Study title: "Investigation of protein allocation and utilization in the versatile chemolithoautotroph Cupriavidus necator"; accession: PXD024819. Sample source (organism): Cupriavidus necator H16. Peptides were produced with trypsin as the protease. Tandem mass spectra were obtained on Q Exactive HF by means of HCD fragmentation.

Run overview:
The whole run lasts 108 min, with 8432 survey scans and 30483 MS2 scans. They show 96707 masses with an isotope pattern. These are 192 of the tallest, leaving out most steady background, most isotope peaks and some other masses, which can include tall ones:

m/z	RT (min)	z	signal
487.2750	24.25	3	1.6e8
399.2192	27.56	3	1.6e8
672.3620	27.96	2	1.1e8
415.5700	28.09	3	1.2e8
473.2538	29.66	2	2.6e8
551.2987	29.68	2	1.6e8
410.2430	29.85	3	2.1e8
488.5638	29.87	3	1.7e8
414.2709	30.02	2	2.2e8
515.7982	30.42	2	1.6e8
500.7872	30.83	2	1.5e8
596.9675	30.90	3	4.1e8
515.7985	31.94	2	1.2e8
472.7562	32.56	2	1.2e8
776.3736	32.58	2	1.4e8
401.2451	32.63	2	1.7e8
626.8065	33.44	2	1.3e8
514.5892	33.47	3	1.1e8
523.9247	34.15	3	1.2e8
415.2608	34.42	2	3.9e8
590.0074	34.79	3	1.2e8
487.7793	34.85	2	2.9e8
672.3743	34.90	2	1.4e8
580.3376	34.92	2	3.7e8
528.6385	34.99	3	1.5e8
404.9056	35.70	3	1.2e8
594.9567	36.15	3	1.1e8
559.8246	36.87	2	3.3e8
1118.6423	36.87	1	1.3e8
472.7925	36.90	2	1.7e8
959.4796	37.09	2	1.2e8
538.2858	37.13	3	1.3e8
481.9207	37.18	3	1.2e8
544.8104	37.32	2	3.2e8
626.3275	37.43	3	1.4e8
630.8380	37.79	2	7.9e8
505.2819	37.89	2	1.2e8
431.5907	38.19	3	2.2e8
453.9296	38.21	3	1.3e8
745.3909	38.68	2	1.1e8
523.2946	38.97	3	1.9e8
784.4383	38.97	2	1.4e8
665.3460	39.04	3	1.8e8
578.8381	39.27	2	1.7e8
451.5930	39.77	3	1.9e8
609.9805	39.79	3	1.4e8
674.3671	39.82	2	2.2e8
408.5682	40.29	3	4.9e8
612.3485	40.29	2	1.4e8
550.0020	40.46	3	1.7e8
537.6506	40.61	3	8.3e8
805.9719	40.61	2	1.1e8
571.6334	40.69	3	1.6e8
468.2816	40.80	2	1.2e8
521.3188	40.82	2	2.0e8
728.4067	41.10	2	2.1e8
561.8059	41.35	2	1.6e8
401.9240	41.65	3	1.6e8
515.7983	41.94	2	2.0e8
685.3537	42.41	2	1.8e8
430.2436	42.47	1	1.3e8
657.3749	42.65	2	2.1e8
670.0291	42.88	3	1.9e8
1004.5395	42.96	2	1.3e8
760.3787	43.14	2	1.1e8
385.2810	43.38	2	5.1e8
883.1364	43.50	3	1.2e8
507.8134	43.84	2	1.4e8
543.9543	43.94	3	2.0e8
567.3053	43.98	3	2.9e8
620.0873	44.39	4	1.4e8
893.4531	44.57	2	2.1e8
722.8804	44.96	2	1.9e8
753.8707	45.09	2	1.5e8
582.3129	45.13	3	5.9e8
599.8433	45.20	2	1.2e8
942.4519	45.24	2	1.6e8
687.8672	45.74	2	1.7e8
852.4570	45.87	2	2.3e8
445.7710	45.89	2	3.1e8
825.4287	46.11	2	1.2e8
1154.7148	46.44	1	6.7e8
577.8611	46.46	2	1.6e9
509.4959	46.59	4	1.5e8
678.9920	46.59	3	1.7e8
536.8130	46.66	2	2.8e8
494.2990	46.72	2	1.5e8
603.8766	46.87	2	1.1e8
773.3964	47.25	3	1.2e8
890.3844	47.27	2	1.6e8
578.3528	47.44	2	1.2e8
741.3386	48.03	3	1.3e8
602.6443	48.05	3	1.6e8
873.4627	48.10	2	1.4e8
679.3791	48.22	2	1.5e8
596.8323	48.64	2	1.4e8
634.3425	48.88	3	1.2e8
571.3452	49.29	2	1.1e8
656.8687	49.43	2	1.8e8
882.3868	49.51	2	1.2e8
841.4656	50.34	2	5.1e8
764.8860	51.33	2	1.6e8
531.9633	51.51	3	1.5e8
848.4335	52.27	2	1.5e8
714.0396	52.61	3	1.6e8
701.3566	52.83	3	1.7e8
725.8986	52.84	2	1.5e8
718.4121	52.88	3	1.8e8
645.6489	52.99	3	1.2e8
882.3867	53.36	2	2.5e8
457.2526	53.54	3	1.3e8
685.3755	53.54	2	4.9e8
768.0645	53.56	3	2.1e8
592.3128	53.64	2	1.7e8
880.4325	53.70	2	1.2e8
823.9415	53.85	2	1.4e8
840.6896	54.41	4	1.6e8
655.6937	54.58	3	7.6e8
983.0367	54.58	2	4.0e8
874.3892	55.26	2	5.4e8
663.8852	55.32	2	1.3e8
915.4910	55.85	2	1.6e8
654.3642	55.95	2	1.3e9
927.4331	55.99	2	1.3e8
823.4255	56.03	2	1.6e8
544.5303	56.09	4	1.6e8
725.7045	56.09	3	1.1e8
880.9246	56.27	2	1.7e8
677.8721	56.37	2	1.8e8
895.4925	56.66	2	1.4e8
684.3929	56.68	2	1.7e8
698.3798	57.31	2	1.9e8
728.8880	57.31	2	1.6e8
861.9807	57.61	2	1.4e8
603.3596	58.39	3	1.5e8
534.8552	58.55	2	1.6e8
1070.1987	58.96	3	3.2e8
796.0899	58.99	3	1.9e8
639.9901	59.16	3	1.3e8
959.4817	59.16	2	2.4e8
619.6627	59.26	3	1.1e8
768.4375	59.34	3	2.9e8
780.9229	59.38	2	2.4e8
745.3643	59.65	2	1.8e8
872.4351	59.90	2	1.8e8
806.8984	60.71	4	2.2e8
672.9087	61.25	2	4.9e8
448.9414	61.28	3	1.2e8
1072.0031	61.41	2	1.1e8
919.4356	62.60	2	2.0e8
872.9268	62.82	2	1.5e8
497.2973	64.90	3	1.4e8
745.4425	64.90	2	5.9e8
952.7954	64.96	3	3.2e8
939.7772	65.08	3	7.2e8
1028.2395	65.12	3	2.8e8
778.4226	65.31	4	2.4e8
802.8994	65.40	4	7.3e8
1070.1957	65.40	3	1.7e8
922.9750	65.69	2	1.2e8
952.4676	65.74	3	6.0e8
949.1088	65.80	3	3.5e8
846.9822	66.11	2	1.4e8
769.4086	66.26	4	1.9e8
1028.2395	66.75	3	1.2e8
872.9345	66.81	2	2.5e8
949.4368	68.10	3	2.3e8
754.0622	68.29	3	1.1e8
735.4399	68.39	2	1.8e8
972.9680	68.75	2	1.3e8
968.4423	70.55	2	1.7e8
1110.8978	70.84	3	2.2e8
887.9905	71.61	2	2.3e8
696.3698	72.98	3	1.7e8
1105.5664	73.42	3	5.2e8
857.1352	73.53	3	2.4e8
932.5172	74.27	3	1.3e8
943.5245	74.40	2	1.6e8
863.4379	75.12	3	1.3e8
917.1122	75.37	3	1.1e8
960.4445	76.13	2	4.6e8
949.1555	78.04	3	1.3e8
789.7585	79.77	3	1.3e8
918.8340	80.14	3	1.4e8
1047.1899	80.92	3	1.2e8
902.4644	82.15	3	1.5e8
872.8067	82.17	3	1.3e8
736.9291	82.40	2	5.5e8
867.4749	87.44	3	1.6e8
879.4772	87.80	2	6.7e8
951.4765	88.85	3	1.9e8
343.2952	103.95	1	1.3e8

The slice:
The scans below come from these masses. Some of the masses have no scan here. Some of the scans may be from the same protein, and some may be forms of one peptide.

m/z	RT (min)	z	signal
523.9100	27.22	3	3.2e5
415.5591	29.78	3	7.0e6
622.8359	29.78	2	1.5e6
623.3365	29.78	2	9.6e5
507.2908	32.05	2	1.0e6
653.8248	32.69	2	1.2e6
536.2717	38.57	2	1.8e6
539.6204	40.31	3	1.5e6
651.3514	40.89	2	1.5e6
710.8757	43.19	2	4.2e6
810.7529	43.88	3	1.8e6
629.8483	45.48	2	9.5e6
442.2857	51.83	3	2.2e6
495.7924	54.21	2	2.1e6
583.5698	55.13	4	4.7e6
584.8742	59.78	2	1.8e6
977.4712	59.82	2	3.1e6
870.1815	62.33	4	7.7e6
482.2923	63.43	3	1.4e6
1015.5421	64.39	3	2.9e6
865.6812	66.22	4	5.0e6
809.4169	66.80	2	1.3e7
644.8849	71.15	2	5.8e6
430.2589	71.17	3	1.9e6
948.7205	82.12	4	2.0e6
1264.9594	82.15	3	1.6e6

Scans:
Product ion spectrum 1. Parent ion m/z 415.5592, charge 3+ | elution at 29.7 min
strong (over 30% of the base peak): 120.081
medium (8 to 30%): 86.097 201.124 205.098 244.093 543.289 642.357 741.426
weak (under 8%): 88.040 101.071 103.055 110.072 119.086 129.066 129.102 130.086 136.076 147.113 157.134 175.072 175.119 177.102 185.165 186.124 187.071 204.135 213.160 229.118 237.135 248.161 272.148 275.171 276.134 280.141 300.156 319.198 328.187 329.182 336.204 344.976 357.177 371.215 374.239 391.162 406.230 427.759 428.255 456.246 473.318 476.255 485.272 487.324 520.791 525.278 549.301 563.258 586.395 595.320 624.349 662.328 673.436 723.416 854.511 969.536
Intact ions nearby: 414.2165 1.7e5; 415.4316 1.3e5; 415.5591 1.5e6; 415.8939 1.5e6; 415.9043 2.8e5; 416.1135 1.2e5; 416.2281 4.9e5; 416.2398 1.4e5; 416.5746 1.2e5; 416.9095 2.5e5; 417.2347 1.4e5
Fragment ions: 86.097 = immonium L/I; 88.040 = immonium D; 101.071 = internal GA-CO; 110.072 = immonium H; 120.081 = immonium F; 129.066 = internal GA; 129.102 = y1-H2O; 130.086 = y1-NH3; 147.113 = y1; 177.102 = a2; 185.165 = internal IV-CO; 187.071 = internal AD; 201.124 = internal DI-CO; 205.098 = b2; 213.160 = internal IV; 229.118 = internal DI; 237.135 = internal VH; 244.093 = internal GAD; 248.161 = y2; 272.148 = y5(2+); 276.134 = b3; 300.156 = internal ADI; 319.198 = y3; 328.187 = internal DIV; 336.204 = internal VVH; 357.177 = internal GADI; 371.215 = y7(2+); 391.162 = b4; 406.230 = y4; 427.759 = y8(2+); 485.272 = y9(2+); 520.791 = y10(2+); 525.278 = y5-H2O; 543.289 = y5; 549.301 = y11(2+); 624.349 = y6-H2O; 642.357 = y6; 723.416 = y7-H2O; 741.426 = y7; 854.511 = y8; 969.536 = y9
Possible sequences:
  FGADIVVHSATK: 0.99
Protein: O-succinylhomoserine sulfhydrylase (metB, Q0K8I3)

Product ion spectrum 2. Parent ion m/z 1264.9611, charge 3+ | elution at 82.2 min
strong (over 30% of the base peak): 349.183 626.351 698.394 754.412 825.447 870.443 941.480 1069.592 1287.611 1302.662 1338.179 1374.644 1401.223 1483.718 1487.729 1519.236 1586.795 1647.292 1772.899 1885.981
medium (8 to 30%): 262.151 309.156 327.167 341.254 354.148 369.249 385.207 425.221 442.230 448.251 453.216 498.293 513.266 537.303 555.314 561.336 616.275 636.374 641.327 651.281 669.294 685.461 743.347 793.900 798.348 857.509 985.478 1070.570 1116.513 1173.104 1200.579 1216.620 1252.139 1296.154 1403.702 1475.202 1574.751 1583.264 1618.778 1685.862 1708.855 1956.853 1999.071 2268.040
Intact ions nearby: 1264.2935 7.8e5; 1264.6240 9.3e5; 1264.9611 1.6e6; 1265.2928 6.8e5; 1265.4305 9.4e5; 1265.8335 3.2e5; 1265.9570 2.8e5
Fragment ions: 262.151 = y2; 341.254 = a4; 349.183 = y3; 369.249 = b4; 385.207 = internal AALE; 448.251 = y4; 498.293 = b5; 537.303 = b6-H2O; 555.314 = b6; 561.336 = y5; 626.351 = b7; 698.394 = y6; 754.412 = b8; 793.900 = y15(2+); 825.447 = b9; 870.443 = y8; 941.480 = y9; 985.478 = b10; 1116.513 = b11; 1173.104 = y23(2+); 1200.579 = y11; 1216.620 = y24(2+); 1252.139 = y25(2+); 1287.611 = y12; 1302.662 = y26(2+); 1338.179 = y27(2+); 1374.644 = y13; 1403.702 = y28(2+); 1475.202 = y29-NH3(2+); 1483.718 = y29(2+); 1487.729 = y14; 1519.236 = y30(2+); 1574.751 = y31-NH3(2+); 1583.264 = y31(2+); 1586.795 = y15; 1618.778 = y32(2+); 1647.292 = y33(2+); 1685.862 = y16; 1772.899 = y17; 1885.981 = y18; 1999.071 = y19
Possible sequences:
  LAALEGAQAC(cam)MATASGMSAILSVVLSSMQAGDHLVSSR with an M+2 precursor: 0.99
Protein: O-succinylhomoserine sulfhydrylase (metB, Q0K8I3)

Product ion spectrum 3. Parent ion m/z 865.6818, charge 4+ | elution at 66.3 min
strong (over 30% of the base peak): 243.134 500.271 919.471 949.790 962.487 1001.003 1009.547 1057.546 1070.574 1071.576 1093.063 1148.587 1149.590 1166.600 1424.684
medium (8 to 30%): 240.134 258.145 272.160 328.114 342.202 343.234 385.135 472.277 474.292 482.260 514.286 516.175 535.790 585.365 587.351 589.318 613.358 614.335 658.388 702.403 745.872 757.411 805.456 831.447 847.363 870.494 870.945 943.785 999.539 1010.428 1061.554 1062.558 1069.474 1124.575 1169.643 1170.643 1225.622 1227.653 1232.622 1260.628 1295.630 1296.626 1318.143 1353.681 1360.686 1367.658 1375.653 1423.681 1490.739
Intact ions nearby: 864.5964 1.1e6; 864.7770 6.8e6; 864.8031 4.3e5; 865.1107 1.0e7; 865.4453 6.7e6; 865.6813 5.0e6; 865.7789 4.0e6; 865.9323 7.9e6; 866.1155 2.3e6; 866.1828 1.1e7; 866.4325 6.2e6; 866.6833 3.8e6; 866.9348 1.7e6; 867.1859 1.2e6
Fragment ions: 240.134 = internal VTG-H2O; 243.134 = b2; 258.145 = internal VTG; 272.160 = internal TGL; 328.114 = internal PDN(deam); 342.202 = b3; 385.135 = internal PDN(deam)G; 472.277 = a5; 482.260 = b5-H2O; 500.271 = b5; 516.175 = internal PDN(deam)GM; 585.365 = a6; 587.351 = y5; 613.358 = b6; 658.388 = y6; 745.872 = y13(2+); 805.456 = y7; 870.945 = y15(2+); 919.471 = y16(2+); 949.790 = y25(3+); 1001.003 = y17(2+); 1009.547 = y9; 1057.546 = y18(2+); 1093.063 = y19(2+); 1124.575 = y10; 1166.600 = y20(2+); 1225.622 = y11; 1260.628 = y22(2+); 1318.143 = y23(2+); 1353.681 = y12; 1375.653 = y24(2+); 1490.739 = y13
Possible sequences:
  IEVTGLPDN(deam)GMFALYPHLHQTDGFFAAVLER: 0.98
Protein: RsmB/NOP family class I SAM-dependent RNA methyltransferase (sun1, Q0K7A5)

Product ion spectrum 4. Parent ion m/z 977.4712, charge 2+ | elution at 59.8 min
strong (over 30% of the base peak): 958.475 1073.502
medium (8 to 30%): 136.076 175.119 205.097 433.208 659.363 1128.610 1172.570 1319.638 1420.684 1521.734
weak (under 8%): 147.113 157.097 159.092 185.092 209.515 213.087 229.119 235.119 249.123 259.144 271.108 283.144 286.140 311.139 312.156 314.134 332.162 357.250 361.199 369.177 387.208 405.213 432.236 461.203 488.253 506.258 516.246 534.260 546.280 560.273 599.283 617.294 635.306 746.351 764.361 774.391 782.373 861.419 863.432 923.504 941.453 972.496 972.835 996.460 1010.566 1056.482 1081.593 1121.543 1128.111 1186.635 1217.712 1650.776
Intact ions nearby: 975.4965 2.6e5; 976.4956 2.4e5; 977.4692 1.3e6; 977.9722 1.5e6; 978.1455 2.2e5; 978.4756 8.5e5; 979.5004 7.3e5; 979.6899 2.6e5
Fragment ions: 157.097 = internal GV; 159.092 = immonium W; 175.119 = y1; 185.092 = internal PS; 205.097 = b2; 213.087 = internal DP; 229.119 = internal VE; 249.123 = internal TF; 286.140 = internal GVE; 312.156 = internal VDP; 361.199 = y2; 405.213 = a4; 432.236 = y3; 433.208 = b4; 506.258 = a5; 516.246 = b5-H2O; 534.260 = b5; 546.280 = y4; 617.294 = b6-H2O; 635.306 = b6; 659.363 = y5; 764.361 = b7-H2O; 774.391 = y6; 782.373 = b7; 861.419 = y7; 863.432 = b8-H2O; 941.453 = y8-NH3; 958.475 = y8; 996.460 = b9; 1056.482 = y9-NH3; 1073.502 = y9; 1172.570 = y10; 1319.638 = y11; 1420.684 = y12; 1521.734 = y13; 1650.776 = y14
Possible sequences:
  FGVETTFVDPSDLNAWR: 0.99
Protein: O-succinylhomoserine sulfhydrylase (metB, Q0K8I3)

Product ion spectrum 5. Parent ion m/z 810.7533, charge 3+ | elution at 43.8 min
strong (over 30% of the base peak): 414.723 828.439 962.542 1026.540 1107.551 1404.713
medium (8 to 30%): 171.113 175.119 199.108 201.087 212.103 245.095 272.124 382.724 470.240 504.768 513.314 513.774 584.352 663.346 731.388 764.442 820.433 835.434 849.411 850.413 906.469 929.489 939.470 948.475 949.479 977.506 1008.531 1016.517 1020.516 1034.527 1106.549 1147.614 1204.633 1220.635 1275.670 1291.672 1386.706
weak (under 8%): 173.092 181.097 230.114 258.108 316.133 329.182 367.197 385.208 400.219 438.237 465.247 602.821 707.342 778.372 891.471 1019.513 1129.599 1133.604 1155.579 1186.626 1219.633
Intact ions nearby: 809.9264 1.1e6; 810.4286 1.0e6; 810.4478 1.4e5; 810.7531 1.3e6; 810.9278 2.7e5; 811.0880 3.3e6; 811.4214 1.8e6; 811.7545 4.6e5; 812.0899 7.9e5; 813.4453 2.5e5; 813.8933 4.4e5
Fragment ions: 171.113 = internal GL; 173.092 = a2; 175.119 = y1; 181.097 = internal PT-H2O; 199.108 = internal PT; 201.087 = b2; 245.095 = internal PM(ox); 258.108 = internal GAE; 272.124 = b3; 316.133 = internal PM(ox)A; 367.197 = b4-H2O; 382.724 = y8-CH4SO(2+); 385.208 = b4; 414.723 = y8(2+); 438.237 = b5-H2O; 465.247 = y9(2+); 504.768 = y10-H2O(2+); 513.314 = y5; 513.774 = y10(2+); 584.352 = y6; 602.821 = b13(2+); 731.388 = y7; 764.442 = y8-CH4SO; 828.439 = y8; 835.434 = b8; 906.469 = b9; 929.489 = y9; 962.542 = y10-CH4SO; 977.506 = b10; 1008.531 = y10-H2O; 1016.517 = b11-H2O; 1026.540 = y10; 1034.527 = b11; 1129.599 = b12-H2O; 1147.614 = b12; 1155.579 = y11; 1186.626 = b13-H2O; 1204.633 = b13; 1275.670 = b14; 1386.706 = b15-H2O; 1404.713 = b15
Possible sequences:
  EAALAELHAAGLGAEPTPM(ox)APAGIR: 0.99
Protein: RsmB/NOP family class I SAM-dependent RNA methyltransferase (sun1, Q0K7A5)

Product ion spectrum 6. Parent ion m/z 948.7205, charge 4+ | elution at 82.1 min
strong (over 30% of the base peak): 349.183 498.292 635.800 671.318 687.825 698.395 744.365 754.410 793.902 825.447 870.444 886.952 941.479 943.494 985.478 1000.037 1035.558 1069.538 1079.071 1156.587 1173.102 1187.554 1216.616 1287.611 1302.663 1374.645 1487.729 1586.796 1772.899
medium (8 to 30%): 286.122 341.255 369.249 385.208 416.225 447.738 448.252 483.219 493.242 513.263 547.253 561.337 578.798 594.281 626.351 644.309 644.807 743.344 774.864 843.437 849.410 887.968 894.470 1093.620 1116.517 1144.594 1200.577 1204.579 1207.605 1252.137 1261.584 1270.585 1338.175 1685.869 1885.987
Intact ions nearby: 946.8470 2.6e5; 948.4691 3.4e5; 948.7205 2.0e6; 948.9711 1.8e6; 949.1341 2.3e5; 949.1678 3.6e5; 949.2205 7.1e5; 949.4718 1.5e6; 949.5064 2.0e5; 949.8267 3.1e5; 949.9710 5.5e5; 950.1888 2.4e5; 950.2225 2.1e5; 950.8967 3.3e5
Fragment ions: 341.255 = a4; 349.183 = y3; 369.249 = b4; 385.208 = internal AALE; 448.252 = y4; 498.292 = b5; 561.337 = y5; 626.351 = b7; 635.800 = y12-NH3(2+); 644.309 = y12(2+); 644.807 = y12(2+) iso1; 687.825 = y13(2+); 698.395 = y6; 744.365 = y14(2+); 754.410 = b8; 793.902 = y15(2+); 825.447 = b9; 843.437 = y16(2+); 870.444 = y8; 886.952 = y17(2+); 941.479 = y9; 943.494 = y18(2+); 985.478 = b10; 1000.037 = y19(2+); 1035.558 = y20(2+); 1069.538 = y10; 1079.071 = y21(2+); 1116.517 = b11; 1144.594 = y22(2+); 1173.102 = y23(2+); 1187.554 = b12; 1200.577 = y11; 1207.605 = y24-H2O(2+); 1216.616 = y24(2+); 1252.137 = y25(2+); 1270.585 = b13-H2O; 1287.611 = y12; 1302.663 = y26(2+); 1338.175 = y27(2+); 1374.645 = y13; 1487.729 = y14; 1586.796 = y15; 1685.869 = y16; 1772.899 = y17; 1885.987 = y18
Possible sequences:
  LAALEGAQAC(cam)MATASGMSAILSVVLSSMQAGDHLVSSR with an M+1 precursor: 0.99
Protein: O-succinylhomoserine sulfhydrylase (metB, Q0K8I3)

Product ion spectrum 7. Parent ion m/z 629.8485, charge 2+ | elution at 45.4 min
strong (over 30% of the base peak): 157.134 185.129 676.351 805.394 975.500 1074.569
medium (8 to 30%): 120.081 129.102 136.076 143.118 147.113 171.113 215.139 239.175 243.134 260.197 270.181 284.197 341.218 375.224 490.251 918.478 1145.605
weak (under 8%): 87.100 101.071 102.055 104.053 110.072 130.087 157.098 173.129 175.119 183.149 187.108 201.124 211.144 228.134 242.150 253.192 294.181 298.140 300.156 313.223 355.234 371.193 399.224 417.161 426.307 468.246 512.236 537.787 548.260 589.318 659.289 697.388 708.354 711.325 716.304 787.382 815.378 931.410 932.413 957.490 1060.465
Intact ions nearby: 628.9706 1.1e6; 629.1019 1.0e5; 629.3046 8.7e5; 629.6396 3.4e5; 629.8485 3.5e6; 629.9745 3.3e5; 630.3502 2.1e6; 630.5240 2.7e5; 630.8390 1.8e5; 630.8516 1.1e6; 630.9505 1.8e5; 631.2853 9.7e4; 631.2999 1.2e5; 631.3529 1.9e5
Fragment ions: 102.055 = immonium E; 129.102 = y1-H2O; 130.087 = y1-NH3; 143.118 = internal AV-CO; 147.113 = y1; 157.098 = internal VG; 157.134 = a2; 171.113 = internal AV; 185.129 = b2; 187.108 = internal SV; 228.134 = internal AVG; 260.197 = y2; 270.181 = internal VGL; 284.197 = b3; 313.223 = a4; 341.218 = b4; 375.224 = y3; 399.224 = internal VGLE; 417.161 = internal SVDD; 490.251 = y4; 537.787 = y10(2+); 589.318 = y5; 676.351 = y6; 787.382 = y7-H2O; 805.394 = y7; 918.478 = y8; 957.490 = y9-H2O; 975.500 = y9; 1074.569 = y10; 1145.605 = y11
Possible sequences:
  LAVGLESVDDLK: 0.99
Protein: O-succinylhomoserine sulfhydrylase (metB, Q0K8I3)
Looks chimeric with: LEGDPLTVQGYYNVC(cam)R/3 at m/z 628.64, with 175.119 = y1; 243.134 = b2; 300.156 = b3; 512.236 = b5; 548.260 = y4; 711.325 = y5; 931.410 = y7

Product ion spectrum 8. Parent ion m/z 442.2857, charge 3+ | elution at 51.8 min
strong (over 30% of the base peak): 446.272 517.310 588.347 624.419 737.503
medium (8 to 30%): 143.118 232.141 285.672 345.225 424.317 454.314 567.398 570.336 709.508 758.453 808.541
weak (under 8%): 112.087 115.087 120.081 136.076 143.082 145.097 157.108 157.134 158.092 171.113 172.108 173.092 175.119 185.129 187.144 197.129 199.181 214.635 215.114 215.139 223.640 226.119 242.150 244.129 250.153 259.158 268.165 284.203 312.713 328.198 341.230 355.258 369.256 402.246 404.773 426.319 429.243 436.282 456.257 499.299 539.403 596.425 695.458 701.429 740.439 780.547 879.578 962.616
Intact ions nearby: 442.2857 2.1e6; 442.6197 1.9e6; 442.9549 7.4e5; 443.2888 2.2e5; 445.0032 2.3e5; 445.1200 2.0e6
Fragment ions: 112.087 = immonium R-NH3; 115.087 = internal AA-CO; 143.082 = internal AA; 143.118 = internal LG-CO; 145.097 = internal AT-CO; 157.108 = y1-H2O; 157.134 = internal LA-CO; 158.092 = y1-NH3; 171.113 = internal LG; 173.092 = internal AT; 175.119 = y1; 185.129 = internal LA; 187.144 = internal TL-CO; 197.129 = internal TL-H2O; 214.635 = y4-H2O(2+); 215.114 = y2-NH3; 215.139 = internal TL; 223.640 = y4(2+); 226.119 = internal AAT-H2O; 232.141 = y2; 242.150 = internal GLA; 244.129 = internal AAT; 250.153 = y5-H2O(2+); 259.158 = y5(2+); 284.203 = b5(2+); 285.672 = y6-H2O(2+); 312.713 = b6(2+); 328.198 = y3-NH3; 341.230 = b3; 345.225 = y3; 369.256 = b7(2+); 404.773 = b8(2+); 426.319 = a4; 429.243 = y4-NH3; 436.282 = precursor-H2O(3+); 446.272 = y4; 454.314 = b4; 499.299 = y5-H2O; 517.310 = y5; 539.403 = a5; 567.398 = b5; 570.336 = y6-H2O; 588.347 = y6; 596.425 = a6; 624.419 = b6; 701.429 = y7; 709.508 = a7; 737.503 = b7; 740.439 = y8-H2O; 758.453 = y8; 780.547 = a8; 808.541 = b8; 879.578 = b9; 962.616 = b10-H2O
Possible sequences:
  RLALLGLAATLGR: 0.99
Protein: RsmB/NOP family class I SAM-dependent RNA methyltransferase (sun1, Q0K7A5)

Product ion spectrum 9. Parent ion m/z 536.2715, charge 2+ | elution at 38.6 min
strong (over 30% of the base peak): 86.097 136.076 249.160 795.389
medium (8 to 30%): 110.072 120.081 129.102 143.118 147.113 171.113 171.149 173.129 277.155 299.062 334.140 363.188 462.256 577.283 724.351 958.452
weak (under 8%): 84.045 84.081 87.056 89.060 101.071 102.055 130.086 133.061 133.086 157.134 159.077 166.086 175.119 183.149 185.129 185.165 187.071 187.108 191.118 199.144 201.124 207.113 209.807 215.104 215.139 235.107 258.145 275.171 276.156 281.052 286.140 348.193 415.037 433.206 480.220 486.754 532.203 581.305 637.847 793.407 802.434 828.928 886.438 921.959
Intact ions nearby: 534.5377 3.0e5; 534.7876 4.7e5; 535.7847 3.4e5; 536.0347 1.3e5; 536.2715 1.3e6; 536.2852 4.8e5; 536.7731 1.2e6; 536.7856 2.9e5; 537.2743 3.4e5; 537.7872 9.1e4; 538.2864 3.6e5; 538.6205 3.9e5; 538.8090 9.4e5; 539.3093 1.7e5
Fragment ions: 84.045 = immonium E-H2O; 84.081 = immonium K-NH3; 86.097 = immonium L/I; 102.055 = immonium E; 120.081 = immonium F; 129.102 = y1-H2O; 130.086 = y1-NH3; 136.076 = immonium Y; 147.113 = y1; 187.108 = internal VS; 207.113 = internal YA-CO; 215.104 = internal DV; 235.107 = internal YA; 249.160 = a2; 258.145 = y2-H2O; 276.156 = y2; 277.155 = b2; 334.140 = internal AFD; 348.193 = b3; 363.188 = y3; 433.206 = internal AFDV; 462.256 = y4; 577.283 = y5; 724.351 = y6; 795.389 = y7; 958.452 = y8
Possible sequences:
  LYAFDVSEK: 0.99
Protein: RsmB/NOP family class I SAM-dependent RNA methyltransferase (sun1, Q0K7A5)

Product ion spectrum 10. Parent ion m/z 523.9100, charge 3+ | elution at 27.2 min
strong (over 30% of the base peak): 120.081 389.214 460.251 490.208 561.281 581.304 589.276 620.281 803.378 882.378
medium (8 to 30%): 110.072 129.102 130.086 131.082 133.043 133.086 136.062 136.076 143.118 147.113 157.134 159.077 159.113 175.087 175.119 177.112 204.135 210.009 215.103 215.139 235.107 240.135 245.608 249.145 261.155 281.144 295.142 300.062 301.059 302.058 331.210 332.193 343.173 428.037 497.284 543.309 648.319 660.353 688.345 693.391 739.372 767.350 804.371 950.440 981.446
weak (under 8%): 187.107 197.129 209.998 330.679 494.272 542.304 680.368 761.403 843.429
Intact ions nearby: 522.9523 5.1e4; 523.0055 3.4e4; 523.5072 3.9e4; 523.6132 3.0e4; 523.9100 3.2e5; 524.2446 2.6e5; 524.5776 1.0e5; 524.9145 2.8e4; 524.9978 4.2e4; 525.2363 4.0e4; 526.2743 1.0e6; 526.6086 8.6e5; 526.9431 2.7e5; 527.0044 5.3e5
Fragment ions: 120.081 = immonium F; 129.102 = y1-H2O; 130.086 = y1-NH3; 131.082 = y3(2+); 133.043 = immonium C(cam); 147.113 = y1; 187.107 = y2-NH3; 204.135 = y2; 215.103 = internal VD; 245.608 = b4(2+); 261.155 = y3; 295.142 = b5(2+); 332.193 = y4; 343.173 = b3; 389.214 = y5; 460.251 = y6; 490.208 = b4; 561.281 = a5; 589.276 = b5; 620.281 = y7; 660.353 = a6; 688.345 = b6; 739.372 = b7-CH4SO; 767.350 = y8; 803.378 = b7; 882.378 = y9; 950.440 = b8; 981.446 = y10
Possible sequences:
  RGEM(ox)VVDFC(cam)AGAGGK: 0.99
Protein: RsmB/NOP family class I SAM-dependent RNA methyltransferase (sun1, Q0K7A5)

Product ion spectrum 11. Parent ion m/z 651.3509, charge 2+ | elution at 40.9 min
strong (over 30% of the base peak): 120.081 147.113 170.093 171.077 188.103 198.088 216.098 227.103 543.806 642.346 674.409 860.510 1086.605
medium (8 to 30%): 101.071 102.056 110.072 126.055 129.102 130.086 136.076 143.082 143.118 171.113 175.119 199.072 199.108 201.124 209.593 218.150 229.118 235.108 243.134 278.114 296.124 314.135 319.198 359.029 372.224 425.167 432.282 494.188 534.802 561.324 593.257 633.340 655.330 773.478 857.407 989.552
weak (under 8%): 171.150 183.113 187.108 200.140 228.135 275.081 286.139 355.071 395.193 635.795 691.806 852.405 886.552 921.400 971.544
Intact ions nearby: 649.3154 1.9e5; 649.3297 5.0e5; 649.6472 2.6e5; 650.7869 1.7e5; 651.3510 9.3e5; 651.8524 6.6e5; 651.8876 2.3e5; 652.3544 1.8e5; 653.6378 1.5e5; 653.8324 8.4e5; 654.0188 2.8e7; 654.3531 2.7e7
Fragment ions: 101.071 = a1; 102.056 = immonium E; 129.102 = y1-H2O; 130.086 = y1-NH3; 147.113 = y1; 187.108 = internal SV; 188.103 = a2; 198.088 = b2-H2O; 199.072 = b2-NH3; 199.108 = internal PE-CO; 200.140 = y2-H2O; 201.124 = y2-NH3; 216.098 = b2; 218.150 = y2; 227.103 = internal PE; 243.134 = internal LE; 296.124 = b3-NH3; 314.135 = internal SPE; 319.198 = y3; 425.167 = b4-NH3; 432.282 = y4; 534.802 = y10-H2O(2+); 543.806 = y10(2+); 561.324 = y5; 642.346 = precursor-H2O(2+); 655.330 = internal PESVLE; 674.409 = y6; 773.478 = y7; 852.405 = b8-H2O; 860.510 = y8; 971.544 = y9-H2O; 989.552 = y9; 1086.605 = y10
Possible sequences:
  QSPESVLELTAK: 0.99
Protein: RsmB/NOP family class I SAM-dependent RNA methyltransferase (sun1, Q0K7A5)

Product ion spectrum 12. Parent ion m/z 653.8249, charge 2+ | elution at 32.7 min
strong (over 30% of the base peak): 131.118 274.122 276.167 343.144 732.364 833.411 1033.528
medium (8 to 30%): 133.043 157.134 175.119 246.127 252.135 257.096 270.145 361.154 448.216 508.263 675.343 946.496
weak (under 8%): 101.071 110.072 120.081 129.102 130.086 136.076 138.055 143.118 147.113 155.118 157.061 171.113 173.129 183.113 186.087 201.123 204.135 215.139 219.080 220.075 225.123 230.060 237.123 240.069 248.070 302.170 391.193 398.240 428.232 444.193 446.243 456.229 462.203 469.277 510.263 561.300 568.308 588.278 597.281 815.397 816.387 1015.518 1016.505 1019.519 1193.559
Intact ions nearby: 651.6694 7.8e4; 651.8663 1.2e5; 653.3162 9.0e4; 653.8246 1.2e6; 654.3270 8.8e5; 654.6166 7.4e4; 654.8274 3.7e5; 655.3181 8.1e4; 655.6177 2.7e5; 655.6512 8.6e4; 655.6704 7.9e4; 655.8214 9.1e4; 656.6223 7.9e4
Fragment ions: 133.043 = immonium C(cam); 143.118 = internal LG-CO; 171.113 = internal LG; 173.129 = internal SI-CO; 175.119 = y1; 183.113 = internal SI-H2O; 201.123 = internal SI; 215.139 = internal IT; 220.075 = internal C(cam)S-CO; 230.060 = internal C(cam)S-H2O; 246.127 = a2; 248.070 = internal C(cam)S; 274.122 = b2; 276.167 = y2; 302.170 = internal SIT; 343.144 = b3-H2O; 361.154 = b3; 391.193 = y3; 448.216 = y4; 456.229 = b4-H2O; 462.203 = internal C(cam)SIT; 508.263 = y10-H2O(2+); 561.300 = y5; 588.278 = y11-H2O(2+); 597.281 = y11(2+); 675.343 = y6; 732.364 = y7; 815.397 = y8-H2O; 816.387 = y8-NH3; 833.411 = y8; 946.496 = y9; 1015.518 = y10-H2O; 1016.505 = y10-NH3; 1033.528 = y10; 1193.559 = y11
Possible sequences:
  LC(cam)SITGNLGDTR: 0.99
Protein: O-succinylhomoserine sulfhydrylase (metB, Q0K8I3)

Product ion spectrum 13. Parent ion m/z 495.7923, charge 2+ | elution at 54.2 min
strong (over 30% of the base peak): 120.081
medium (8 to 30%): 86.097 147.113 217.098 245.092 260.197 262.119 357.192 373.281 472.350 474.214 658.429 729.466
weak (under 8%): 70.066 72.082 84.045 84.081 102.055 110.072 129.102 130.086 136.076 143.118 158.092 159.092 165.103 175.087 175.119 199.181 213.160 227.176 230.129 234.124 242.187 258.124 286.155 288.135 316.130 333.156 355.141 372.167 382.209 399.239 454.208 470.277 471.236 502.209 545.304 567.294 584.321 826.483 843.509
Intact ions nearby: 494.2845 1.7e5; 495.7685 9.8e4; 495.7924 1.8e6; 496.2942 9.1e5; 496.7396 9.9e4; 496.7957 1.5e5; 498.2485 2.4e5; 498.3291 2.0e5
Fragment ions: 72.082 = immonium V; 84.081 = immonium K-NH3; 86.097 = immonium L/I; 120.081 = immonium F; 129.102 = y1-H2O; 130.086 = y1-NH3; 147.113 = y1; 159.092 = immonium W; 199.181 = internal LL-CO; 213.160 = internal VL; 227.176 = internal LL; 230.129 = internal AW-CO; 234.124 = a2; 242.187 = y2-H2O; 245.092 = b2-NH3; 258.124 = internal AW; 260.197 = y2; 262.119 = b2; 286.155 = internal WV; 316.130 = b3-NH3; 333.156 = b3; 357.192 = internal AWV; 372.167 = internal NAW; 373.281 = y3; 399.239 = internal WVL; 470.277 = internal AWVL; 471.236 = internal NAWV; 472.350 = y4; 502.209 = b4-NH3; 658.429 = y5; 729.466 = y6; 826.483 = y7-NH3; 843.509 = y7
Possible sequences:
  FNAWVLLK: 0.99
Protein: O-succinylhomoserine sulfhydrylase (metB, Q0K8I3)

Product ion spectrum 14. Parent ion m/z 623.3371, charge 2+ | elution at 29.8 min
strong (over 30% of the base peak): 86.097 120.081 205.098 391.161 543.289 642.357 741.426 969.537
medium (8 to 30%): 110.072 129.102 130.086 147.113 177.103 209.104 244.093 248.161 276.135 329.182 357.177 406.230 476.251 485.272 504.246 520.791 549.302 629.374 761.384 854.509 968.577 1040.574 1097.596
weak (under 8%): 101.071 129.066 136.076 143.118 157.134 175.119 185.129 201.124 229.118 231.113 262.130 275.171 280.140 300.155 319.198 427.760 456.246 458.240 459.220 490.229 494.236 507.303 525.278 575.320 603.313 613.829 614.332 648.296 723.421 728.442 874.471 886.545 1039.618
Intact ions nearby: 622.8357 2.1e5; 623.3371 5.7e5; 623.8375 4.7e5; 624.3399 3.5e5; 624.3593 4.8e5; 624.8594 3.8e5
Fragment ions: 86.097 = immonium L/I; 101.071 = internal GA-CO; 110.072 = immonium H; 120.081 = immonium F; 129.066 = internal GA; 129.102 = y1-H2O; 130.086 = y1-NH3; 147.113 = y1; 177.103 = a2; 201.124 = internal DI-CO; 205.098 = b2; 229.118 = internal DI; 244.093 = internal GAD; 248.161 = y2; 276.135 = b3; 300.155 = internal ADI; 319.198 = y3; 357.177 = internal GADI; 391.161 = b4; 406.230 = y4; 427.760 = y8(2+); 476.251 = a5; 485.272 = y9(2+); 504.246 = b5; 520.791 = y10(2+); 525.278 = y5-H2O; 543.289 = y5; 549.302 = y11(2+); 575.320 = a6; 603.313 = b6; 613.829 = precursor-H2O(2+); 614.332 = precursor-H2O(2+) iso1; 642.357 = y6; 723.421 = y7-H2O; 741.426 = y7; 854.509 = y8; 969.537 = y9; 1040.574 = y10; 1097.596 = y11
Possible sequences:
  FGADIVVHSATK with an M+1 precursor: 0.99
Protein: O-succinylhomoserine sulfhydrylase (metB, Q0K8I3)

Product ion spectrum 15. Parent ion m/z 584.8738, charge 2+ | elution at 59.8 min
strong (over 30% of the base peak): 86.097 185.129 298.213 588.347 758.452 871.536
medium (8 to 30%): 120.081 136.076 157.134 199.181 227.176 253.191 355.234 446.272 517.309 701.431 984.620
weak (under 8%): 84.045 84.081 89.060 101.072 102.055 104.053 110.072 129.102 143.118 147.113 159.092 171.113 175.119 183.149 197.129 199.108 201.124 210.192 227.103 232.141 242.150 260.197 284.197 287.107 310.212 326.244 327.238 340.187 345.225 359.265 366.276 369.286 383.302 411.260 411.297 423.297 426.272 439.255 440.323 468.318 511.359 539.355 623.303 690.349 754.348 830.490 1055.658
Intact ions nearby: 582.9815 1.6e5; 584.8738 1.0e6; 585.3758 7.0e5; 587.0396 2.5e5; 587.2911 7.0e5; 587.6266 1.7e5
Compared with scan 8, this peptide measures about 156.10 Da lighter. The peaks in common include that scan's y1, y2, y3, y4, y5, y6, y7 and y8. Shifted by that mass: scan 8's b3 to 185.129 (b2 here), b4 to 298.213 (b3 here), b5 to 411.297 (b4 here), b6 to 468.318 (b5 here).
Fragment ions: 86.097 = immonium L/I; 143.118 = internal LG-CO; 157.134 = a2; 171.113 = internal LG; 175.119 = y1; 185.129 = b2; 199.181 = internal LL-CO; 227.176 = internal LL; 232.141 = y2; 242.150 = internal GLA; 284.197 = internal LLG; 298.213 = b3; 345.225 = y3; 355.234 = internal ALLG; 383.302 = a4; 411.297 = b4; 440.323 = a5; 446.272 = y4; 468.318 = b5; 517.309 = y5; 588.347 = y6; 701.431 = y7; 758.452 = y8; 871.536 = y9; 984.620 = y10; 1055.658 = y11
Possible sequences:
  LALLGLAATLGR: 0.99
Protein: RsmB/NOP family class I SAM-dependent RNA methyltransferase (sun1, Q0K7A5)

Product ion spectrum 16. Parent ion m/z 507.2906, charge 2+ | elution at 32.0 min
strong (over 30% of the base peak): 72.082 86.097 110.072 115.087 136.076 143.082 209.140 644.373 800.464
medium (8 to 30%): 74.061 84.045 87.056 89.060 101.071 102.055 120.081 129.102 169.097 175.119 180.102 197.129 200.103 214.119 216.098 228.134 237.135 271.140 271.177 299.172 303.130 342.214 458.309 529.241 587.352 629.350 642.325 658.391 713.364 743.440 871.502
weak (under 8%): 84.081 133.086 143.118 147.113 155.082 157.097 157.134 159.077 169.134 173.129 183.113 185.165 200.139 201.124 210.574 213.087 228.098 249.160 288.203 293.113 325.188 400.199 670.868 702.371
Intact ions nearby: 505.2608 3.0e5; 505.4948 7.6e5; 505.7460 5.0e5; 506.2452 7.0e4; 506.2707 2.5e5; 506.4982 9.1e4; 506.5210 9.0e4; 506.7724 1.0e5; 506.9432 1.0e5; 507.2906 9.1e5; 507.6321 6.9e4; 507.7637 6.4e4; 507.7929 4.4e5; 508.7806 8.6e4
Fragment ions: 72.082 = immonium V; 84.045 = immonium E-H2O; 86.097 = immonium L/I; 102.055 = immonium E; 115.087 = a2; 129.102 = internal GV-CO; 143.082 = b2; 157.097 = internal GV; 175.119 = y1; 200.103 = internal AAG; 214.119 = b3; 228.134 = internal AGV; 271.140 = b4; 271.177 = y2-NH3; 288.203 = y2; 299.172 = internal AAGV; 458.309 = y4; 587.352 = y5; 644.373 = y6; 743.440 = y7; 800.464 = y8; 871.502 = y9
Possible sequences:
  AAAGVGEGLIR: 0.99
Protein: O-succinylhomoserine sulfhydrylase (metB, Q0K8I3)

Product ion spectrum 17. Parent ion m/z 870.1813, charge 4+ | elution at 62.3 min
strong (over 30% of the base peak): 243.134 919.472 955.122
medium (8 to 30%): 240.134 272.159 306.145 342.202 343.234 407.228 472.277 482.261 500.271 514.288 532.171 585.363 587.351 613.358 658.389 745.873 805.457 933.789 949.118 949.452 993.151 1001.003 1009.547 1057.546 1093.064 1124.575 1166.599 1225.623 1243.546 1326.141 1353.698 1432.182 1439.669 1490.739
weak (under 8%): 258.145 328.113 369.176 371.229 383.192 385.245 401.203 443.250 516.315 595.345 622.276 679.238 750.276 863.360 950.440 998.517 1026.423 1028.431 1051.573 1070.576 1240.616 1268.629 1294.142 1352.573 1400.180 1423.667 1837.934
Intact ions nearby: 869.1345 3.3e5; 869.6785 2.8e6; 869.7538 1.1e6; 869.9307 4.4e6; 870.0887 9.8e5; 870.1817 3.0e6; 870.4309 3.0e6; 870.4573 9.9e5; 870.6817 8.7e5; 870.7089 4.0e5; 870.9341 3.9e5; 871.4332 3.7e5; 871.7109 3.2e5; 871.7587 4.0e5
Fragment ions: 240.134 = internal VTG-H2O; 243.134 = b2; 258.145 = internal VTG; 272.159 = internal TGL; 328.113 = internal PDN(deam); 342.202 = b3; 371.229 = internal VTGL; 383.192 = internal GLPD; 443.250 = b4; 472.277 = a5; 482.261 = b5-H2O; 500.271 = b5; 516.315 = y4; 532.171 = internal PDN(deam)GM(ox); 585.363 = a6; 587.351 = y5; 595.345 = b6-H2O; 613.358 = b6; 658.389 = y6; 679.238 = internal PDN(deam)GM(ox)F; 745.873 = y13(2+); 805.457 = y7; 919.472 = y16(2+); 955.122 = y25(3+); 1001.003 = y17(2+); 1009.547 = y9; 1057.546 = y18(2+); 1093.064 = y19(2+); 1124.575 = y10; 1166.599 = y20(2+); 1225.623 = y11; 1268.629 = y22(2+); 1294.142 = y23-CH4SO(2+); 1326.141 = y23(2+); 1400.180 = y25-CH4SO(2+); 1423.667 = y25-NH3(2+); 1432.182 = y25(2+); 1490.739 = y13; 1837.934 = y16
Possible sequences:
  IEVTGLPDN(deam)GM(ox)FALYPHLHQTDGFFAAVLER with an M+2 precursor: 0.90
Protein: RsmB/NOP family class I SAM-dependent RNA methyltransferase (sun1, Q0K7A5)

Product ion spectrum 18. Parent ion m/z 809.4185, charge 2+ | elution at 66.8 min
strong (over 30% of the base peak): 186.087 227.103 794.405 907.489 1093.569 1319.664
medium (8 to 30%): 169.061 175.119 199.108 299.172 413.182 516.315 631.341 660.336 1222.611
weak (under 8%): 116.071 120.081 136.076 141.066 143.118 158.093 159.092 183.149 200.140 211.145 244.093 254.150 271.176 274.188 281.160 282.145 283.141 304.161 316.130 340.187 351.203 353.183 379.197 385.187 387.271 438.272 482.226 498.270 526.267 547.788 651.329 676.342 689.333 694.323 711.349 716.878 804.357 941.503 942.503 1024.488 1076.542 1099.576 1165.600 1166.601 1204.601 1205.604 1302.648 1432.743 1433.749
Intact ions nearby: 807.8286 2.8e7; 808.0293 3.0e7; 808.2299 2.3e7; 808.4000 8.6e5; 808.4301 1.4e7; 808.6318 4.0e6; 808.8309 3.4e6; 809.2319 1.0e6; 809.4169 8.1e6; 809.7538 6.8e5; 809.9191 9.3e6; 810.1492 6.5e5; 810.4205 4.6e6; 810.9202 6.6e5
Fragment ions: 136.076 = immonium Y; 158.093 = a2; 159.092 = immonium W; 169.061 = b2-NH3; 175.119 = y1; 183.149 = internal LP-CO; 186.087 = b2; 199.108 = internal PE-CO; 211.145 = internal LP; 227.103 = internal PE; 271.176 = a3; 274.188 = y2; 281.160 = b3-H2O; 282.145 = b3-NH3; 299.172 = b3; 316.130 = internal EW; 340.187 = internal LPE; 379.197 = b4-NH3; 387.271 = y3; 413.182 = internal PEW; 516.315 = y4; 526.267 = internal LPEW; 631.341 = y5; 651.329 = y10-H2O(2+); 660.336 = y10(2+); 689.333 = internal PEWLY; 694.323 = b6-NH3; 711.349 = b6; 716.878 = y11(2+); 794.405 = y6; 804.357 = internal PEWLYD; 907.489 = y7; 1076.542 = y8-NH3; 1093.569 = y8; 1204.601 = y9-H2O; 1205.604 = y9-H2O iso1; 1222.611 = y9; 1302.648 = y10-NH3; 1319.664 = y10; 1432.743 = y11; 1433.749 = y11 iso1
Possible sequences:
  ANLPEWLYDELVR: 0.99
Protein: RsmB/NOP family class I SAM-dependent RNA methyltransferase (sun1, Q0K7A5)

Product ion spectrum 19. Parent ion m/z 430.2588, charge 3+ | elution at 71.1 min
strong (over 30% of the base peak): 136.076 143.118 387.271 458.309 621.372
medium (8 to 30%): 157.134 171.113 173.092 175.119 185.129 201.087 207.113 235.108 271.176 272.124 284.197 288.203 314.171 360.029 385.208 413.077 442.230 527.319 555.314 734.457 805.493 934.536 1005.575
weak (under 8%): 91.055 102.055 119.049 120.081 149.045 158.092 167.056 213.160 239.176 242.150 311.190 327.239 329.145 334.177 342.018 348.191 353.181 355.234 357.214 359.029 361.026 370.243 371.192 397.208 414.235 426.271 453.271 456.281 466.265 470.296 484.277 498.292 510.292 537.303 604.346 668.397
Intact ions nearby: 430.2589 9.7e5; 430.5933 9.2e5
Fragment ions: 102.055 = immonium E; 136.076 = immonium Y; 143.118 = a2; 157.134 = internal IA-CO; 158.092 = y1-NH3; 171.113 = b2; 173.092 = internal AE-CO; 175.119 = y1; 185.129 = internal IA; 201.087 = internal AE; 207.113 = internal YA-CO; 213.160 = internal VL; 235.108 = internal YA; 271.176 = y2-NH3; 272.124 = internal AEA; 284.197 = b3; 288.203 = y2; 311.190 = y5(2+); 314.171 = internal IAE; 327.239 = a4; 334.177 = internal YAV; 348.191 = internal AIY; 355.234 = b4; 370.243 = y3-NH3; 385.208 = internal IAEA; 387.271 = y3; 456.281 = a5; 458.309 = y4; 466.265 = b5-H2O; 484.277 = b5; 527.319 = a6; 537.303 = b6-H2O; 555.314 = b6; 604.346 = y5-NH3; 621.372 = y5; 668.397 = b7; 734.457 = y6; 805.493 = y7; 934.536 = y8; 1005.575 = y9
Possible sequences:
  GIIAEAIYAVLR: 0.99
Protein: RsmB/NOP family class I SAM-dependent RNA methyltransferase (sun1, Q0K7A5)

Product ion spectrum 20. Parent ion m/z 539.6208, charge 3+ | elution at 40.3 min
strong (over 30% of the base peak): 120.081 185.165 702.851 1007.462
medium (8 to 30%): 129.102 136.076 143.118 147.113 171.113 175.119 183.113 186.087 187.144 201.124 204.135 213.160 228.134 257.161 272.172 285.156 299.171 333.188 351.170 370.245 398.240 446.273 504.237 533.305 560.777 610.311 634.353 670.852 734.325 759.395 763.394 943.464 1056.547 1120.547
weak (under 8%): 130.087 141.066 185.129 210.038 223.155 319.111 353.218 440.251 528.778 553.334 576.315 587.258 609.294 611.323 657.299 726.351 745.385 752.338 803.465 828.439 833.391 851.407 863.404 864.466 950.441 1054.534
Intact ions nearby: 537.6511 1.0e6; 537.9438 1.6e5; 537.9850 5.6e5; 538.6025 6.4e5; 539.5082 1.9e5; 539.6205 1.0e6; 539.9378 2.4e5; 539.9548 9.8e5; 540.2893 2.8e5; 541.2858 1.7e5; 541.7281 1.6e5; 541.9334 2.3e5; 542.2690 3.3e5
Fragment ions: 120.081 = immonium F; 129.102 = y1-H2O; 130.087 = y1-NH3; 143.118 = internal LG-CO; 147.113 = y1; 171.113 = internal LG; 185.165 = a2; 186.087 = internal GGA; 204.135 = y2; 213.160 = b2; 228.134 = internal LGG; 285.156 = internal GGAV; 299.171 = internal LGGA; 351.170 = y3; 370.245 = a5; 398.240 = b5; 504.237 = y9(2+); 528.778 = y10-CH4SO(2+); 560.777 = y10(2+); 610.311 = y11(2+); 611.323 = y5; 670.852 = y14-CH4SO(2+); 702.851 = y14(2+); 726.351 = y6; 759.395 = y15(2+); 863.404 = y7; 943.464 = y9-CH4SO; 950.441 = y8; 1007.462 = y9; 1056.547 = y10-CH4SO; 1120.547 = y10
Possible sequences:
  VLGGAVLGSHDFIM(ox)GK: 0.99
Protein: O-succinylhomoserine sulfhydrylase (metB, Q0K8I3)
Looks chimeric with: EDGRFFVETSLGTR/3 at m/z 538.60, with 175.119 = y1; 333.188 = y3; 446.273 = y4; 533.305 = y5; 634.353 = y6; 752.338 = b6; 763.394 = y7; 851.407 = b7

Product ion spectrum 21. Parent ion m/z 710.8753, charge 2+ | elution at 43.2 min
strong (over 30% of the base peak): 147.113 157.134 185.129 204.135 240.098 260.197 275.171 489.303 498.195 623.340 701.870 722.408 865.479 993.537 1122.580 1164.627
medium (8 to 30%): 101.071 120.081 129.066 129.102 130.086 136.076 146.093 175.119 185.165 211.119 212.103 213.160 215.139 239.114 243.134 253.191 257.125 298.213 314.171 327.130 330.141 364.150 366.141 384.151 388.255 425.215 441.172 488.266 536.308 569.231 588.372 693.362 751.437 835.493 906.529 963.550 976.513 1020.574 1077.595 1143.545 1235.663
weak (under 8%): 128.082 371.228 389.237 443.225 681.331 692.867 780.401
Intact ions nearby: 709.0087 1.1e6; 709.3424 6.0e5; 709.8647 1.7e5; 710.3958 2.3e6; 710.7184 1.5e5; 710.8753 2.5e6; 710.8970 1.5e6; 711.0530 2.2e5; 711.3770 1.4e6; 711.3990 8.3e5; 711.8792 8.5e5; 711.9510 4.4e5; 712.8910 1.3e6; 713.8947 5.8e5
Fragment ions: 101.071 = a1; 120.081 = immonium F; 129.066 = internal GA; 129.102 = y1-H2O; 130.086 = y1-NH3; 147.113 = y1; 185.165 = internal IV-CO; 213.160 = internal IV; 215.139 = internal EL-CO; 239.114 = b2-H2O; 240.098 = b2-NH3; 243.134 = internal EL; 257.125 = b2; 260.197 = y2; 327.130 = b3-NH3; 330.141 = internal QSGG; 364.150 = internal SFE; 371.228 = y3-H2O; 384.151 = b4-NH3; 389.237 = y3; 441.172 = b5-NH3; 498.195 = b6-NH3; 536.308 = y4; 569.231 = b7-NH3; 623.340 = y5; 681.331 = b8-H2O; 701.870 = precursor-H2O(2+); 722.408 = y6; 780.401 = b9-H2O; 835.493 = y7; 906.529 = y8; 963.550 = y9; 1020.574 = y10; 1077.595 = y11; 1143.545 = b12-H2O; 1164.627 = y12
Possible sequences:
  QQSGGGAIVSFELK: 0.99
Protein: O-succinylhomoserine sulfhydrylase (metB, Q0K8I3)
Looks chimeric with: LALEQNYVTLAGK/2 at m/z 710.40, with 185.129 = b2; 204.135 = y2; 275.171 = y3; 298.213 = b3; 388.255 = y4; 489.303 = y5; 588.372 = y6; 751.437 = y7; 865.479 = y8; 993.537 = y9; 1122.580 = y10; 1235.663 = y11

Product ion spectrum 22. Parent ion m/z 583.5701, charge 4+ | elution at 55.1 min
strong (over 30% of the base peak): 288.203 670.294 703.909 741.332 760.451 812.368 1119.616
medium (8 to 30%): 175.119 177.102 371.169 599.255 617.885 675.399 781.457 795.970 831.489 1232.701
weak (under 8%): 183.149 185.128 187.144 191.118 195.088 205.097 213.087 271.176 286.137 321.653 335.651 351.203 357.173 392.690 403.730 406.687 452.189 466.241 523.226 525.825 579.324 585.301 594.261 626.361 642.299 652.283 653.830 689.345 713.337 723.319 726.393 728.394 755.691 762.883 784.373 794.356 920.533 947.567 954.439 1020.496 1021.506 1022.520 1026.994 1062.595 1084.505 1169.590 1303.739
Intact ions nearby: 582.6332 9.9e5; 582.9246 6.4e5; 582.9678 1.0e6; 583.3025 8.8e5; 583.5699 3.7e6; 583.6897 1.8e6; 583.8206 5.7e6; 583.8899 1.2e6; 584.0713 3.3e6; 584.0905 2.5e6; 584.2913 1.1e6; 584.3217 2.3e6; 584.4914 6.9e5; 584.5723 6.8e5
Fragment ions: 175.119 = y1; 185.128 = internal AL; 195.088 = b2; 271.176 = y2-NH3; 286.137 = internal LGD; 288.203 = y2; 335.651 = b7(2+); 371.169 = b8(2+); 406.687 = b9(2+); 452.189 = b5; 525.825 = y9(2+); 599.255 = b6; 617.885 = y11(2+); 642.299 = a7; 652.283 = b7-H2O; 670.294 = b7; 675.399 = y12(2+); 703.909 = y13(2+); 713.337 = a8; 723.319 = b8-H2O; 741.332 = b8; 760.451 = y14(2+); 781.457 = y7; 784.373 = a9; 794.356 = b9-H2O; 795.970 = y15(2+); 812.368 = b9; 831.489 = y16(2+); 920.533 = y8-NH3
Possible sequences:
  GHGEAFAAALGDALLRPAPLDLR: 0.99
Protein: RsmB/NOP family class I SAM-dependent RNA methyltransferase (sun1, Q0K7A5)
Looks chimeric with: SLREELYEFIYQR/3 at m/z 582.63, with 466.241 = y3; 579.324 = y4; 726.393 = y5; 728.394 = b6; 1020.496 = b8

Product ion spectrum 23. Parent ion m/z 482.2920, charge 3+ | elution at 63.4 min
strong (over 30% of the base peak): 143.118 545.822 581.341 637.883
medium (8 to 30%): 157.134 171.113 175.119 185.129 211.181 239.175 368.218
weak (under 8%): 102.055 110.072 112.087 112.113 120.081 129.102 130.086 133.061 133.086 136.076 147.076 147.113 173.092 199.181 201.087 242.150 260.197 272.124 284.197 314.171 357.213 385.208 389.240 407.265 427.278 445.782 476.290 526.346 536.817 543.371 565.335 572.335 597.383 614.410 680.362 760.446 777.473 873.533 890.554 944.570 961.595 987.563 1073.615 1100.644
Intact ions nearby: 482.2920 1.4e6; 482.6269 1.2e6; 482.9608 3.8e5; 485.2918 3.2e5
Against scan 19, the neutral mass is about 156.10 Da heavier. The peaks in common include that scan's b2, b3 and y1. Moved by the same mass, divided by the ion's charge: scan 19's y3 to 543.371 (y4 here), y4 to 614.410 (y5 here), y5 to 777.473 (y6 here), y5(2+) to 389.240 (y6(2+) here), y6 to 890.554 (y7 here).
Fragment ions: 102.055 = immonium E; 112.087 = immonium R-NH3; 136.076 = immonium Y; 143.118 = a2; 157.134 = internal IA-CO; 171.113 = b2; 173.092 = internal AE-CO; 175.119 = y1; 185.129 = internal IA; 201.087 = internal AE; 272.124 = internal AEA; 284.197 = b3; 314.171 = internal IAE; 385.208 = internal IAEA; 389.240 = y6(2+); 427.278 = y3-NH3; 445.782 = y7(2+); 476.290 = precursor-H2O(3+); 526.346 = y4-NH3; 536.817 = y9-H2O(2+); 543.371 = y4; 545.822 = y9(2+); 572.335 = y10-H2O(2+); 581.341 = y10(2+); 597.383 = y5-NH3; 614.410 = y5; 637.883 = y11(2+); 760.446 = y6-NH3; 777.473 = y6; 873.533 = y7-NH3; 890.554 = y7; 944.570 = y8-NH3; 961.595 = y8; 1073.615 = y9-NH3
Possible sequences:
  GIIAEAIYAVLRR: 0.99
Protein: RsmB/NOP family class I SAM-dependent RNA methyltransferase (sun1, Q0K7A5)

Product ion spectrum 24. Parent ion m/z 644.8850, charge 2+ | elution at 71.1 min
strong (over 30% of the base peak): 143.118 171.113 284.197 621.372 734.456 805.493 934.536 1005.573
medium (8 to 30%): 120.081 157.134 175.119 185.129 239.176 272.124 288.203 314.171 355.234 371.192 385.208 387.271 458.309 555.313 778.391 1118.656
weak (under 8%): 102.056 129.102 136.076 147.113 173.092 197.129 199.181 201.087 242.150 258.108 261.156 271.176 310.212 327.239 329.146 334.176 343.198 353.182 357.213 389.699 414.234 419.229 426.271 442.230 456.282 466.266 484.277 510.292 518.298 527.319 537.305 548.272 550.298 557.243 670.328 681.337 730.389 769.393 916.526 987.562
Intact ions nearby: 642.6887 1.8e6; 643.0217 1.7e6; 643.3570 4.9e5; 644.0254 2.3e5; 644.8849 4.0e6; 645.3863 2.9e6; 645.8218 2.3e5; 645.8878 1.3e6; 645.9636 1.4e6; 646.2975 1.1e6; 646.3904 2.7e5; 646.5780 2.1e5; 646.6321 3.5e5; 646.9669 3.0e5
The same neutral mass as scan 19, at another charge and at about the same time. The peaks in common include that scan's y2, y3, y4, y5, y6, y7, y8 and y9.
Fragment ions: 102.056 = immonium E; 136.076 = immonium Y; 143.118 = a2; 157.134 = internal IA-CO; 171.113 = b2; 173.092 = internal AE-CO; 175.119 = y1; 185.129 = internal IA; 201.087 = internal AE; 271.176 = y2-NH3; 272.124 = internal AEA; 284.197 = b3; 288.203 = y2; 314.171 = internal IAE; 327.239 = a4; 334.176 = internal YAV; 355.234 = b4; 385.208 = internal IAEA; 387.271 = y3; 419.229 = internal AIYA; 456.282 = a5; 458.309 = y4; 466.266 = b5-H2O; 484.277 = b5; 527.319 = a6; 537.305 = b6-H2O; 555.313 = b6; 621.372 = y5; 734.456 = y6; 805.493 = y7; 916.526 = y8-H2O; 934.536 = y8; 987.562 = y9-H2O; 1005.573 = y9; 1118.656 = y10
Possible sequences:
  GIIAEAIYAVLR: 0.99
Protein: RsmB/NOP family class I SAM-dependent RNA methyltransferase (sun1, Q0K7A5)

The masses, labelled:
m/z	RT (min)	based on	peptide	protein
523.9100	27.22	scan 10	RGEM(ox)VVDFC(cam)AGAGGK	sun1
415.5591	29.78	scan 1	FGADIVVHSATK	metB
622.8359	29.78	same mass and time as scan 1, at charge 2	FGADIVVHSATK	metB
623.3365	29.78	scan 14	FGADIVVHSATK with an M+1 precursor	metB
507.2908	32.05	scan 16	AAAGVGEGLIR	metB
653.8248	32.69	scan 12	LC(cam)SITGNLGDTR	metB
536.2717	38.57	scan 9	LYAFDVSEK	sun1
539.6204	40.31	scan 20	VLGGAVLGSHDFIM(ox)GK	metB
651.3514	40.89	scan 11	QSPESVLELTAK	sun1
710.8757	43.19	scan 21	QQSGGGAIVSFELK	metB
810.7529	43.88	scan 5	EAALAELHAAGLGAEPTPM(ox)APAGIR	sun1
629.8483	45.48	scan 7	LAVGLESVDDLK	metB
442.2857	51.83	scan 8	RLALLGLAATLGR	sun1
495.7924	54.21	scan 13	FNAWVLLK	metB
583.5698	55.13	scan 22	GHGEAFAAALGDALLRPAPLDLR	sun1
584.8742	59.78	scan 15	LALLGLAATLGR	sun1
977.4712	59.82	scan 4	FGVETTFVDPSDLNAWR	metB
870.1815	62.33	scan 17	IEVTGLPDN(deam)GM(ox)FALYPHLHQTDGFFAAVLER with an M+2 precursor	sun1
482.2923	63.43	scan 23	GIIAEAIYAVLRR	sun1
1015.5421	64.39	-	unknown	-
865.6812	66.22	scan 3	IEVTGLPDN(deam)GMFALYPHLHQTDGFFAAVLER	sun1
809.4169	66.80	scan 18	ANLPEWLYDELVR	sun1
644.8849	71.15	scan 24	GIIAEAIYAVLR	sun1
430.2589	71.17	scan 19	GIIAEAIYAVLR	sun1
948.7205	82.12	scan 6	LAALEGAQAC(cam)MATASGMSAILSVVLSSMQAGDHLVSSR with an M+1 precursor	metB
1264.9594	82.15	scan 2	LAALEGAQAC(cam)MATASGMSAILSVVLSSMQAGDHLVSSR with an M+2 precursor	metB

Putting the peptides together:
- Scans 1, 2, 4, 6, 7, 12, 13, 14, 16, 20 and 21: 9 peptides of O-succinylhomoserine sulfhydrylase (metB, Q0K8I3). These scans cover residues 75-112, 129-145, 201-212, 220-235, 250-257, 306-319, 339-350 and 370-392 of its 401 residues.
- Scans 3, 5, 8, 9, 10, 11, 15, 17, 18, 19, 22, 23 and 24: 11 peptides of RsmB/NOP family class I SAM-dependent RNA methyltransferase (sun1, Q0K7A5). These scans cover residues 89-101, 119-131, 163-198, 207-231, 267-281, 295-303, 365-376 and 434-464 of its 466 residues.